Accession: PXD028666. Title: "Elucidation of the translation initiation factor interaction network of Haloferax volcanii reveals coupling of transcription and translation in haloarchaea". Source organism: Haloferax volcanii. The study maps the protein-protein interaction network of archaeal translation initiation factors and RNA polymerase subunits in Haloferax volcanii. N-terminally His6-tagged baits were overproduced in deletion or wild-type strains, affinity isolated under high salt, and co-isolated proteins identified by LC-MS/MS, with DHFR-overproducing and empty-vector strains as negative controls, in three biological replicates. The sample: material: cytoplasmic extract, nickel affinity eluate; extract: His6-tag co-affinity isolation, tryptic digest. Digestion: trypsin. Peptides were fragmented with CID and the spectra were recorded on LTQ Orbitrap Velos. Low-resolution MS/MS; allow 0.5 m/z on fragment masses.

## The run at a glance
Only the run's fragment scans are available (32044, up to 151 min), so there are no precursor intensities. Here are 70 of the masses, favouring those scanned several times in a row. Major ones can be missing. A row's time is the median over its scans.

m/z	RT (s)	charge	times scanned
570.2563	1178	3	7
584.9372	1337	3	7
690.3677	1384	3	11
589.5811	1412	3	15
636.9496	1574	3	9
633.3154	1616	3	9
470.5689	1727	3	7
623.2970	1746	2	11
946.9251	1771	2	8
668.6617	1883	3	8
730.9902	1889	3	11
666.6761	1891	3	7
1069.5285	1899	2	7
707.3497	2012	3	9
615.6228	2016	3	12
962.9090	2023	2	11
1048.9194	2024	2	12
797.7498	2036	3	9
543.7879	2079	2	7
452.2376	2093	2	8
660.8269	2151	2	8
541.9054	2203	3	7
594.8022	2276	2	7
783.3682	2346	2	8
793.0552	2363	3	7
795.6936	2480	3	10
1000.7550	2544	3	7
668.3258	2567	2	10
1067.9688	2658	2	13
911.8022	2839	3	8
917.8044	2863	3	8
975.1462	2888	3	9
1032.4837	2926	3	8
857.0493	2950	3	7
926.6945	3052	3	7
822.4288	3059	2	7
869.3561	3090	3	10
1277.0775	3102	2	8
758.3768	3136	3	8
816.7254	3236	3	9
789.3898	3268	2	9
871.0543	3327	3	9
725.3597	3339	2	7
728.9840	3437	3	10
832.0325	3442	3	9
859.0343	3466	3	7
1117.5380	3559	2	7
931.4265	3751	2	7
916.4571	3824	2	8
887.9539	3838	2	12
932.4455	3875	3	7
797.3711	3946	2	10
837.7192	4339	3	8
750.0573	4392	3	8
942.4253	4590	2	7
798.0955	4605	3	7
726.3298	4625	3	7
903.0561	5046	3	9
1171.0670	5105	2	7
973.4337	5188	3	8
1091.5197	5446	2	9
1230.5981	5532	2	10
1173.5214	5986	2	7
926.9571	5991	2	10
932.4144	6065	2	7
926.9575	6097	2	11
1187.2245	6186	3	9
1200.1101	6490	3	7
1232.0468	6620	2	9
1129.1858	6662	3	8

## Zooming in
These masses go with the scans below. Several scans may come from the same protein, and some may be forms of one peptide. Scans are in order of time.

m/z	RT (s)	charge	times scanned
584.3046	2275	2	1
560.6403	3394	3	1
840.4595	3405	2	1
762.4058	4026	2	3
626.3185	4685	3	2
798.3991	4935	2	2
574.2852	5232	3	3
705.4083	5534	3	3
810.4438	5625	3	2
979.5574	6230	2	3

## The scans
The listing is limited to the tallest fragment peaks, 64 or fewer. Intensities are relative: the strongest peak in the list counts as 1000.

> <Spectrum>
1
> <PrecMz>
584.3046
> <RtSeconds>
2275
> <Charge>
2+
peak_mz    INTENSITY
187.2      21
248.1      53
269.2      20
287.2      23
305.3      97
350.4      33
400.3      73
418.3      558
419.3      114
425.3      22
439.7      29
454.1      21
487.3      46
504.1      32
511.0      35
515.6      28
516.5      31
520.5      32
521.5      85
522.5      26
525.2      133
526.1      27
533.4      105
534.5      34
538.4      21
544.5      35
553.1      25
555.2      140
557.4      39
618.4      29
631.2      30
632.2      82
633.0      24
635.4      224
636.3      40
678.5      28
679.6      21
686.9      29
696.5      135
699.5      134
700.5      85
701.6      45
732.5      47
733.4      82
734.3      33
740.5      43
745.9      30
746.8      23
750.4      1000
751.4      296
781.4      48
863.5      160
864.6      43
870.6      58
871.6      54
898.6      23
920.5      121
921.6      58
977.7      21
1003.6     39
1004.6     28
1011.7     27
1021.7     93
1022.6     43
Proposed sequence: RLSYDDIGTK, probability 99%
Source protein: Molybdenum cofactor biosynthesis protein (JK351_04385, A0A8T5CVB5)
Peaks accounted for: 287.2 -> y3-H2O, 305.3 -> y3, 400.3 -> y4-H2O, 418.3 -> y4, 419.3 -> y4 M+1, 520.5 -> b4, 533.4 -> y5, 534.5 -> y5 M+1, 618.4 -> b5-NH3, 635.4 -> b5, 636.3 -> b5 M+1, 732.5 -> b6-H2O, 733.4 -> b6-NH3, 734.3 -> b6-NH3 M+1, 750.4 -> b6, 751.4 -> b6 M+1, 863.5 -> b7, 864.6 -> b7 M+1, 898.6 -> y8, 920.5 -> b8, 921.6 -> b8 M+1, 1003.6 -> b9-H2O, 1011.7 -> y9, 1021.7 -> b9, 1022.6 -> b9 M+1

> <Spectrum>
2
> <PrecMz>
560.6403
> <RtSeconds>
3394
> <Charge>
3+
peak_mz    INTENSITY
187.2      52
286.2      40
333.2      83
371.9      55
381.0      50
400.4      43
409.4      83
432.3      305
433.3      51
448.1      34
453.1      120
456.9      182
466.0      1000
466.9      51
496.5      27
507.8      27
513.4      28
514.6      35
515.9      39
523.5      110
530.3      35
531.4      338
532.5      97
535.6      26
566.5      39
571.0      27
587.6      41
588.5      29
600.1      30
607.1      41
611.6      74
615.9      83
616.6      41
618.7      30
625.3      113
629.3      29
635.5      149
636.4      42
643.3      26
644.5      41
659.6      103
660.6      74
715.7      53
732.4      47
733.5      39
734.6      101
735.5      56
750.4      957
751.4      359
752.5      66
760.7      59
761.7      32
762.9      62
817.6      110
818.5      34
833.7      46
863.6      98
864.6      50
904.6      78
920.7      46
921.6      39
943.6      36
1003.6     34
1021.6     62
Compared with scan 1, the neutral mass is about 512.30 Da heavier. The peaks in common include scan 1's b5, b6, b7, b8 and b9. Moved by the same mass: that scan's y3 to 817.6 (y8 here).
Proposed sequence: RLSYDDIGTKVVGTR, probability 99%
Source protein: Molybdenum cofactor biosynthesis protein (JK351_04385, A0A8T5CVB5)
Peaks accounted for: 333.2 -> y3, 381.0 -> y7++, 409.4 -> y8++, 432.3 -> y4 or b7++, 456.9 -> y9-H2O++, 466.0 -> y9++, 523.5 -> y10++, 531.4 -> y5, 532.5 -> y5 M+1, 615.9 -> b11-H2O++, 625.3 -> b11++, 635.5 -> b5, 636.4 -> b5 M+1, 659.6 -> y6, 750.4 -> b6, 751.4 -> b6 M+1, 760.7 -> y7, 761.7 -> y7 M+1, 817.6 -> y8, 818.5 -> y8 M+1, 863.6 -> b7, 864.6 -> b7 M+1, 920.7 -> b8, 1003.6 -> b9-H2O, 1021.6 -> b9

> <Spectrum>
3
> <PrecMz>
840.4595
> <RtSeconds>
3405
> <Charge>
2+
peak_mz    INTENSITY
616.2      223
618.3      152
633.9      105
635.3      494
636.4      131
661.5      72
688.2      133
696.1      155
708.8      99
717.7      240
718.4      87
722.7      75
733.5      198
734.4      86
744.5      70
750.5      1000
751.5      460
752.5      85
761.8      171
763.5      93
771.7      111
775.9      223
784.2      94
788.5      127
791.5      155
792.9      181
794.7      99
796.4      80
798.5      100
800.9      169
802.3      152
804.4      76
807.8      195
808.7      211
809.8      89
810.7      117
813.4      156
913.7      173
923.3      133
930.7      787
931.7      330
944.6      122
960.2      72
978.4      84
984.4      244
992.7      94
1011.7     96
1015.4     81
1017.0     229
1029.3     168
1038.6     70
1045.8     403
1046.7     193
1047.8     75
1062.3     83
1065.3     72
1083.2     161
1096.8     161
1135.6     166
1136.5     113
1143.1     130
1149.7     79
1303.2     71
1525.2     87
Against scan 1, this peptide measures about 512.31 Da heavier. The peaks in common include that scan's b5 and b6. Moved by the same mass: scan 1's y4 to 930.7 (y9 here), y5 to 1045.8 (y10 here).
Proposed sequence: RLSYDDIGTKVVGTR, probability 60%; else something unlisted, probability 40%
Source protein: Molybdenum cofactor biosynthesis protein (JK351_04385, A0A8T5CVB5), if the peptide is right
Peaks accounted for: 618.3 -> b5-NH3, 635.3 -> b5, 636.4 -> b5 M+1, 733.5 -> b6-NH3, 734.4 -> b6-NH3 M+1, 744.5 -> b14-H2O++, 750.5 -> b6, 751.5 -> b6 M+1, 913.7 -> y9-NH3, 930.7 -> y9, 931.7 -> y9 M+1, 1045.8 -> y10, 1046.7 -> y10 M+1, 1149.7 -> b10

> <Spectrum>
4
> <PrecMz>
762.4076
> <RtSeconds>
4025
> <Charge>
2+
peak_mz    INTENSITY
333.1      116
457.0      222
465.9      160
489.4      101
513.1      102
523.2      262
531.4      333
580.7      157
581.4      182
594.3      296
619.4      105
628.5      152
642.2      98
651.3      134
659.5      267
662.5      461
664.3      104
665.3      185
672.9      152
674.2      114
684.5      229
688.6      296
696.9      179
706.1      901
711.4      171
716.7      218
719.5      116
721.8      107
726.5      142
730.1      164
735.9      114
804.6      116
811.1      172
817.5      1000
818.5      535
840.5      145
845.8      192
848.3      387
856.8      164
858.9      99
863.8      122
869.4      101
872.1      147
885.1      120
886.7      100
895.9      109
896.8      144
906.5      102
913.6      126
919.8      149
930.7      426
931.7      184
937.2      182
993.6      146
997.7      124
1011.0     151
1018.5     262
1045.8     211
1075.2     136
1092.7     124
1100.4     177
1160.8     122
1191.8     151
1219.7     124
Relative to scan 2, this peptide measures about 156.10 Da lighter. Recurring here: scan 2's y3, y5, y6, y8 and y9++. Shifted by that mass: that scan's b6 to 594.3 (b5 here).
Proposed sequence: LSYDDIGTKVVGTR, probability 99%
Source protein: Molybdenum cofactor biosynthesis protein (JK351_04385, A0A8T5CVB5)
Peaks accounted for: 333.1 -> y3, 465.9 -> y9++, 531.4 -> y5, 594.3 -> b5, 659.5 -> y6, 662.5 -> y12++, 706.1 -> y13++, 817.5 -> y8, 818.5 -> y8 M+1, 913.6 -> y9-NH3, 930.7 -> y9, 931.7 -> y9 M+1, 993.6 -> b9, 1045.8 -> y10, 1092.7 -> b10, 1160.8 -> y11, 1191.8 -> b11

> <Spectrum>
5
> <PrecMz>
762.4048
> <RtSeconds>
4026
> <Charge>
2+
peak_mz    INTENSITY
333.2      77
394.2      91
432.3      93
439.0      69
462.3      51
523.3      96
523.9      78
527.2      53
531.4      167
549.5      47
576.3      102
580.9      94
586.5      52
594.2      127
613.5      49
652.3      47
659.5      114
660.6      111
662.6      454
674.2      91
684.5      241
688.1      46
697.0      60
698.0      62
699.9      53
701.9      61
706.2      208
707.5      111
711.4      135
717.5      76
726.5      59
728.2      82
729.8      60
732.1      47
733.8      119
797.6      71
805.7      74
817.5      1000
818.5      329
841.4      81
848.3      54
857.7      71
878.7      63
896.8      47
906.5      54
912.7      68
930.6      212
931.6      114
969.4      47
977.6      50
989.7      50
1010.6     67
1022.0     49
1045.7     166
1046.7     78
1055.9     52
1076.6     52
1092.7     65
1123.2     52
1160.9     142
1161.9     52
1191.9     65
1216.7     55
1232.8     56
Same precursor as scan 4 and at about the same time. Shared peaks include scan 4's y5, y6, y8, y9, y10, y11, y12++ and y13++.
Proposed sequence: LSYDDIGTKVVGTR, probability 99%
Source protein: Molybdenum cofactor biosynthesis protein (JK351_04385, A0A8T5CVB5)
Peaks accounted for: 333.2 -> y3, 432.3 -> y4, 523.3 -> y10++, 531.4 -> y5, 576.3 -> b5-H2O, 580.9 -> y11++, 659.5 -> y6, 662.6 -> y12++, 706.2 -> y13++, 707.5 -> b6, 817.5 -> y8, 818.5 -> y8 M+1, 912.7 -> y9-H2O, 930.6 -> y9, 931.6 -> y9 M+1, 1045.7 -> y10, 1046.7 -> y10 M+1, 1092.7 -> b10, 1160.9 -> y11, 1161.9 -> y11 M+1

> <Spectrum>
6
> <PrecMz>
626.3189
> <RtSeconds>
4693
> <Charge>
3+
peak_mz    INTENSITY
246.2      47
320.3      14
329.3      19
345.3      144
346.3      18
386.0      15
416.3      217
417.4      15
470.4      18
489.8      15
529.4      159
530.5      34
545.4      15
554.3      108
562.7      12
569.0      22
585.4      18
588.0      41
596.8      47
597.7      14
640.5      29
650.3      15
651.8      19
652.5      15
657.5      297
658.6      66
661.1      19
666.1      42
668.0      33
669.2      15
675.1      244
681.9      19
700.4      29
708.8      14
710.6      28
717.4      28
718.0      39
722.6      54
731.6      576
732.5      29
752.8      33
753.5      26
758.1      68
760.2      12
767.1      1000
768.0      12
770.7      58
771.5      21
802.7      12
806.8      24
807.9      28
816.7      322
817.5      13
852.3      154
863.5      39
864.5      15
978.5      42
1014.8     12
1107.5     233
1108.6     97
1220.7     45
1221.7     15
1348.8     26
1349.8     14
Proposed sequence: RVVDDDYDEIQIAVAR, probability 99%
Source protein: Molybdenum cofactor biosynthesis protein (JK351_04385, A0A8T5CVB5)
Peaks accounted for: 246.2 -> y2, 345.3 -> y3, 416.3 -> y4, 417.4 -> y4 M+1, 529.4 -> y5, 530.5 -> y5 M+1, 554.3 -> b9++, 585.4 -> b5, 640.5 -> y6-NH3, 657.5 -> y6, 658.6 -> y6 M+1, 675.1 -> b11++, 700.4 -> b6, 731.6 -> b12++, 767.1 -> b13++, 770.7 -> y7, 771.5 -> y7 M+1, 816.7 -> b14++, 852.3 -> b15++ or y15-H2O++, 863.5 -> b7, 864.5 -> b7 M+1, 978.5 -> b8, 1107.5 -> b9, 1108.6 -> b9 M+1, 1220.7 -> b10, 1221.7 -> b10 M+1, 1348.8 -> b11, 1349.8 -> b11 M+1

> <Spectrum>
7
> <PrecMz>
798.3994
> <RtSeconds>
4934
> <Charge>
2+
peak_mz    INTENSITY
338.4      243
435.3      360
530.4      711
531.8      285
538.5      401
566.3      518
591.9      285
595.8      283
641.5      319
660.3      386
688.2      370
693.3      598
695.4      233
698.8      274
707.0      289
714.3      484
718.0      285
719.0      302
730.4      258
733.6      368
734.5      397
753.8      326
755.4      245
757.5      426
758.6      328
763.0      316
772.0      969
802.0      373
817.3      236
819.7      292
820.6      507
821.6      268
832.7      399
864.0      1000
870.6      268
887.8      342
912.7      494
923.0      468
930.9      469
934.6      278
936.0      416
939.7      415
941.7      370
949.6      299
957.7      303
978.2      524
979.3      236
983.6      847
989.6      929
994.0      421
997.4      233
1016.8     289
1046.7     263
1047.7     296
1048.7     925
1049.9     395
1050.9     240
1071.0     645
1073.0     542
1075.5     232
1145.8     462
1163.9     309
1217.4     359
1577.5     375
Proposed sequence: EFATVVESADLSATR, probability 90%
Source protein: Uncharacterized isochorismatase family protein HVO_2328 (HVO_2328, D4GWH7)
Peaks accounted for: 733.6 -> y7, 820.6 -> y8, 821.6 -> y8 M+1, 934.6 -> b9, 949.6 -> y9, 1048.7 -> y10, 1049.9 -> y10 M+1

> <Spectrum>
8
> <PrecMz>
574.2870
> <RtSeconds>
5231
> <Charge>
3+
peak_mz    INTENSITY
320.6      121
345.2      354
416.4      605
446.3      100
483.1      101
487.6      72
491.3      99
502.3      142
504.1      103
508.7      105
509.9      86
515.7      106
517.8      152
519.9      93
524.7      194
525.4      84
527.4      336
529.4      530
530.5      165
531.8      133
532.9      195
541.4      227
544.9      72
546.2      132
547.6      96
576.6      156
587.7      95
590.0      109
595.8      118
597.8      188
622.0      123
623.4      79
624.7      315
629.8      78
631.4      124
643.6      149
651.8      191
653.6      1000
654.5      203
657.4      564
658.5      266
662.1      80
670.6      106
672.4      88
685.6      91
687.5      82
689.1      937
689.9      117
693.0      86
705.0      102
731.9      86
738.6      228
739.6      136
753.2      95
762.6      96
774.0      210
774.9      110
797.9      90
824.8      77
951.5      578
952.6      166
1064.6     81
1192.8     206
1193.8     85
Relative to scan 6, the neutral mass is about 156.10 Da lighter. Recurring here: scan 6's y3, y4, y5 and y6. Shifted by that mass, divided by the ion's charge: scan 6's b9 to 951.5 (b8 here), b10 to 1064.6 (b9 here), b12++ to 653.6 (b11++ here), b13++ to 689.1 (b12++ here), b14++ to 738.6 (b13++ here).
Proposed sequence: VVDDDYDEIQIAVAR, probability 90%
Source protein: Molybdenum cofactor biosynthesis protein (JK351_04385, A0A8T5CVB5)
Peaks accounted for: 345.2 -> y3, 416.4 -> y4, 529.4 -> y5, 530.5 -> y5 M+1, 532.9 -> b9++, 653.6 -> b11++, 657.4 -> y6, 658.5 -> y6 M+1, 689.1 -> b12++, 738.6 -> b13++, 774.0 -> b14++, 951.5 -> b8, 952.6 -> b8 M+1, 1064.6 -> b9

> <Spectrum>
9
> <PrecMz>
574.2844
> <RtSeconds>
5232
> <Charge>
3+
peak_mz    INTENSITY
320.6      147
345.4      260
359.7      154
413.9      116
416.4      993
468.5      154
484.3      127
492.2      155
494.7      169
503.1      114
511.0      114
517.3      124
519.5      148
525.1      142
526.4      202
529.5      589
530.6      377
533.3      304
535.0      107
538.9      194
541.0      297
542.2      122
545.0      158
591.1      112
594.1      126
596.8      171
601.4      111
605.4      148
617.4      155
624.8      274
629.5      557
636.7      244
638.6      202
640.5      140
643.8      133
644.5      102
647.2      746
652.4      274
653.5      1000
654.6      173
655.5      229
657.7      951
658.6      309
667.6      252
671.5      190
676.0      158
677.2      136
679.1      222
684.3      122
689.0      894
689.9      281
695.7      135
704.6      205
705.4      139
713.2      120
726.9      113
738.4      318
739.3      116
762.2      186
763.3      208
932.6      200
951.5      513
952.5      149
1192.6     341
Same precursor as scan 8 and at about the same time. Shared peaks include scan 8's b8, b11++, b12++, b13++, y3, y4, y5 and y6.
Proposed sequence: VVDDDYDEIQIAVAR, probability 99%
Source protein: Molybdenum cofactor biosynthesis protein (JK351_04385, A0A8T5CVB5)
Peaks accounted for: 345.4 -> y3, 416.4 -> y4, 529.5 -> y5, 596.8 -> b10++, 640.5 -> y6-NH3, 644.5 -> b11-H2O++, 647.2 -> y11++, 653.5 -> b11++, 657.7 -> y6, 658.6 -> y6 M+1, 689.0 -> b12++, 704.6 -> y12++, 738.4 -> b13++, 762.2 -> y13++, 951.5 -> b8, 952.5 -> b8 M+1, 1192.6 -> b10

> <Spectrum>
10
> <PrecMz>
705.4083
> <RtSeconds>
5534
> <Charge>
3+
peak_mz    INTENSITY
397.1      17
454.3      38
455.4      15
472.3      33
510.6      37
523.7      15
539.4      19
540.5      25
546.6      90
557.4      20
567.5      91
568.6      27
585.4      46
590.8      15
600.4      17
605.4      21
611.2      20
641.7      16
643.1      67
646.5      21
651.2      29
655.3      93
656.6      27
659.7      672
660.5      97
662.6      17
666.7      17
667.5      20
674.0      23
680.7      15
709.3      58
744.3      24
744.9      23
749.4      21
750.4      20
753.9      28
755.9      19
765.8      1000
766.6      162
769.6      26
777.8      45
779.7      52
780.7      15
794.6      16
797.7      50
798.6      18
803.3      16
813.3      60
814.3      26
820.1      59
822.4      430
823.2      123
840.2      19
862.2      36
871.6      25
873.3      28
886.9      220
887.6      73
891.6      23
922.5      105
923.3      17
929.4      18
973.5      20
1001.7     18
Proposed sequence: LGTAEIIVPEAPHLTGLARR, probability 99%
Source protein: Molybdenum cofactor biosynthesis protein (JK351_04385, A0A8T5CVB5)
Peaks accounted for: 454.3 -> b5-H2O, 455.4 -> b5-H2O M+1, 472.3 -> b5, 546.6 -> y10++, 567.5 -> b6-H2O, 568.6 -> b6-H2O M+1, 585.4 -> b6, 659.7 -> y12++, 765.8 -> y14++, 797.7 -> b8, 798.6 -> b8 M+1, 822.4 -> y15++, 886.9 -> y16++, 922.5 -> y17++

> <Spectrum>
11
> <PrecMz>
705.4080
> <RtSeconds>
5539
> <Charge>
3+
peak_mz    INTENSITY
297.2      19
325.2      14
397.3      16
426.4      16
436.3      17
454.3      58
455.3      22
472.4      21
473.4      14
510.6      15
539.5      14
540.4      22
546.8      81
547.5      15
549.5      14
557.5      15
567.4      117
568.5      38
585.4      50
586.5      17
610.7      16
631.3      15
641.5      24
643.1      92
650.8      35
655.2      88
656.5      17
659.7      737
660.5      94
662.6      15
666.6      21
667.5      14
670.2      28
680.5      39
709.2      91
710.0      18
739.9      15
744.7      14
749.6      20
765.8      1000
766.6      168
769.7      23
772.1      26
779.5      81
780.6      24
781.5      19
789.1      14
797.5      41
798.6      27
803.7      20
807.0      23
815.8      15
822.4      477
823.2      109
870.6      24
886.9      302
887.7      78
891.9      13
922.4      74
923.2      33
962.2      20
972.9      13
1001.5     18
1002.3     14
Same precursor as scan 10 and at about the same time. Recurring here: scan 10's b6, b8, y10++, y12++, y14++, y15++, y16++ and y17++.
Proposed sequence: LGTAEIIVPEAPHLTGLARR, probability 99%
Source protein: Molybdenum cofactor biosynthesis protein (JK351_04385, A0A8T5CVB5)
Peaks accounted for: 454.3 -> b5-H2O, 455.3 -> b5-H2O M+1, 472.4 -> b5, 546.8 -> y10++, 567.4 -> b6-H2O, 568.5 -> b6-H2O M+1, 585.4 -> b6, 586.5 -> b6 M+1, 659.7 -> y12++, 680.5 -> b7-H2O, 709.2 -> y13++, 765.8 -> y14++, 772.1 -> b15++, 779.5 -> b8-H2O, 780.6 -> b8-H2O M+1, 797.5 -> b8, 798.6 -> b8 M+1, 822.4 -> y15++, 886.9 -> y16++, 922.4 -> y17++

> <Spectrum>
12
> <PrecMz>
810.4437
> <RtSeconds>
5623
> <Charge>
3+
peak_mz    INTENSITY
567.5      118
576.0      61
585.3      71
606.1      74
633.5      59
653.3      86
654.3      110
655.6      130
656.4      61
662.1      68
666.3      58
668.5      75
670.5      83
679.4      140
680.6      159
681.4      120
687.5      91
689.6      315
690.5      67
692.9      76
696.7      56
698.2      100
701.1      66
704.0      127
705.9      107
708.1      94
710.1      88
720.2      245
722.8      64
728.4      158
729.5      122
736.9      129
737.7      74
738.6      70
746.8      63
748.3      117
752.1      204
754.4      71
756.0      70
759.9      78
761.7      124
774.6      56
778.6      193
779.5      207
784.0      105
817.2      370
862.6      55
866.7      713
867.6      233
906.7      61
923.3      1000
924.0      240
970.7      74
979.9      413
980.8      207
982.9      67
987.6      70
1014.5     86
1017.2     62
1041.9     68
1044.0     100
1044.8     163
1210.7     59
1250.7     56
Relative to scan 10, the neutral mass is about 315.11 Da heavier. Recurring here: scan 10's b6. Moved by the same mass, divided by the ion's charge: scan 10's y10++ to 704.0 (y13++ here), y12++ to 817.2 (y15++ here), y14++ to 923.3 (y17++ here), y15++ to 979.9 (y18++ here), y16++ to 1044.0 (y19++ here).
Proposed sequence: LGTAEIIVPEAPHLTGLARRDAE, probability 90%
Source protein: Molybdenum cofactor biosynthesis protein (JK351_04385, A0A8T5CVB5)
Peaks accounted for: 585.3 -> b6, 668.5 -> y12++, 698.2 -> b7, 704.0 -> y13++, 720.2 -> y20+++, 761.7 -> b22+++, 779.5 -> b8-H2O, 817.2 -> y15++, 866.7 -> y16++, 923.3 -> y17++, 979.9 -> y18++, 1044.0 -> y19++

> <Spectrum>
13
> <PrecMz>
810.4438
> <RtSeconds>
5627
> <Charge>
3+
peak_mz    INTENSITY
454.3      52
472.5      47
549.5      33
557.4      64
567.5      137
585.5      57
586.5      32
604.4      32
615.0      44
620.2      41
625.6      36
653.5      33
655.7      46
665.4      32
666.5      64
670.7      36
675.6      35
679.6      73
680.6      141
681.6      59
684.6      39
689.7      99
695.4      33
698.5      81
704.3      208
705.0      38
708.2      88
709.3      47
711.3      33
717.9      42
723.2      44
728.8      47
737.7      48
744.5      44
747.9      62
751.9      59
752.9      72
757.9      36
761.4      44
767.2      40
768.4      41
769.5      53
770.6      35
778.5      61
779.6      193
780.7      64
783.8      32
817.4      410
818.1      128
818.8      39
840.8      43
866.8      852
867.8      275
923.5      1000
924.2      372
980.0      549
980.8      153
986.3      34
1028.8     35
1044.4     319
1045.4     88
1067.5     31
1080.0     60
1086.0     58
The same precursor as scan 12 and at about the same time. The peaks in common include scan 12's b7, y13++, y15++, y16++, y17++, y18++ and y19++.
Proposed sequence: LGTAEIIVPEAPHLTGLARRDAE, probability 90%
Source protein: Molybdenum cofactor biosynthesis protein (JK351_04385, A0A8T5CVB5)
Peaks accounted for: 698.5 -> b7, 704.3 -> y13++, 779.6 -> b8-H2O, 780.7 -> b8-H2O M+1, 817.4 -> y15++, 866.8 -> y16++, 923.5 -> y17++, 980.0 -> y18++, 1044.4 -> y19++

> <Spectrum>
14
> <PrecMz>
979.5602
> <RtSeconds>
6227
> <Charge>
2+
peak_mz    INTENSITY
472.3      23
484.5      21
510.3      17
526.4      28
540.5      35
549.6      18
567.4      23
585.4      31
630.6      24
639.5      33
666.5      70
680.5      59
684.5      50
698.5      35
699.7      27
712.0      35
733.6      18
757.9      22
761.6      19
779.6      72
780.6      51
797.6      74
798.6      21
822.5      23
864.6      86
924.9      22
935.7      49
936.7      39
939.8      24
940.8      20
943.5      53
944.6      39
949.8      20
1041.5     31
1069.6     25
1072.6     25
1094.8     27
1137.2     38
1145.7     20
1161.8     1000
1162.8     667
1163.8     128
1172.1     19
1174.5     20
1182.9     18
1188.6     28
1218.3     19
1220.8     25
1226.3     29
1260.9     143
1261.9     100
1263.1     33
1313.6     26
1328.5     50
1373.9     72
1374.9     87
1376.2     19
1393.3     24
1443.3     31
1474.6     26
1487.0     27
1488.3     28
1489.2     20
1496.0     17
Against scan 11, the neutral mass is about 156.10 Da lighter. Shared peaks include that scan's b5, b6 and b8.
Proposed sequence: LGTAEIIVPEAPHLTGLAR, probability 90%
Source protein: Molybdenum cofactor biosynthesis protein (JK351_04385, A0A8T5CVB5)
Peaks accounted for: 472.3 -> b5, 567.4 -> b6-H2O, 585.4 -> b6, 630.6 -> y6, 680.5 -> b7-H2O, 698.5 -> b7, 779.6 -> b8-H2O, 797.6 -> b8, 798.6 -> b8 M+1, 864.6 -> y8, 935.7 -> y9, 1094.8 -> b11, 1161.8 -> y11, 1162.8 -> y11 M+1, 1260.9 -> y12, 1261.9 -> y12 M+1, 1373.9 -> y13, 1487.0 -> y14

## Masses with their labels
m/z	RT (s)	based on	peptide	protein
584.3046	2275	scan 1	RLSYDDIGTK	Molybdenum cofactor biosynthesis protein (A0A8T5CVB5)
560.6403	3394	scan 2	RLSYDDIGTKVVGTR	Molybdenum cofactor biosynthesis protein (A0A8T5CVB5)
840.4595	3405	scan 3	RLSYDDIGTKVVGTR (uncertain)	Molybdenum cofactor biosynthesis protein (A0A8T5CVB5), if the peptide is right
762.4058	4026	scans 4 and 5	LSYDDIGTKVVGTR	Molybdenum cofactor biosynthesis protein (A0A8T5CVB5)
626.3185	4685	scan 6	RVVDDDYDEIQIAVAR	Molybdenum cofactor biosynthesis protein (A0A8T5CVB5)
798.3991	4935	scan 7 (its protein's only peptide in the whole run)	EFATVVESADLSATR	HVO_2328 (rests on one peptide)
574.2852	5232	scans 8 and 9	VVDDDYDEIQIAVAR	Molybdenum cofactor biosynthesis protein (A0A8T5CVB5)
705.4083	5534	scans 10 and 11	LGTAEIIVPEAPHLTGLARR	Molybdenum cofactor biosynthesis protein (A0A8T5CVB5)
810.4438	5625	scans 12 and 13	LGTAEIIVPEAPHLTGLARRDAE	Molybdenum cofactor biosynthesis protein (A0A8T5CVB5)
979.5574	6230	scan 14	LGTAEIIVPEAPHLTGLAR	Molybdenum cofactor biosynthesis protein (A0A8T5CVB5)

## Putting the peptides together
- Scans 1, 2, 4, 5, 6, 8, 9, 10, 11, 12, 13 and 14: 8 peptides of Molybdenum cofactor biosynthesis protein (JK351_04385, A0A8T5CVB5). These scans cover residues 75-90, 135-149 and 172-194 of its 194 residues. Scan 3 may belong here too.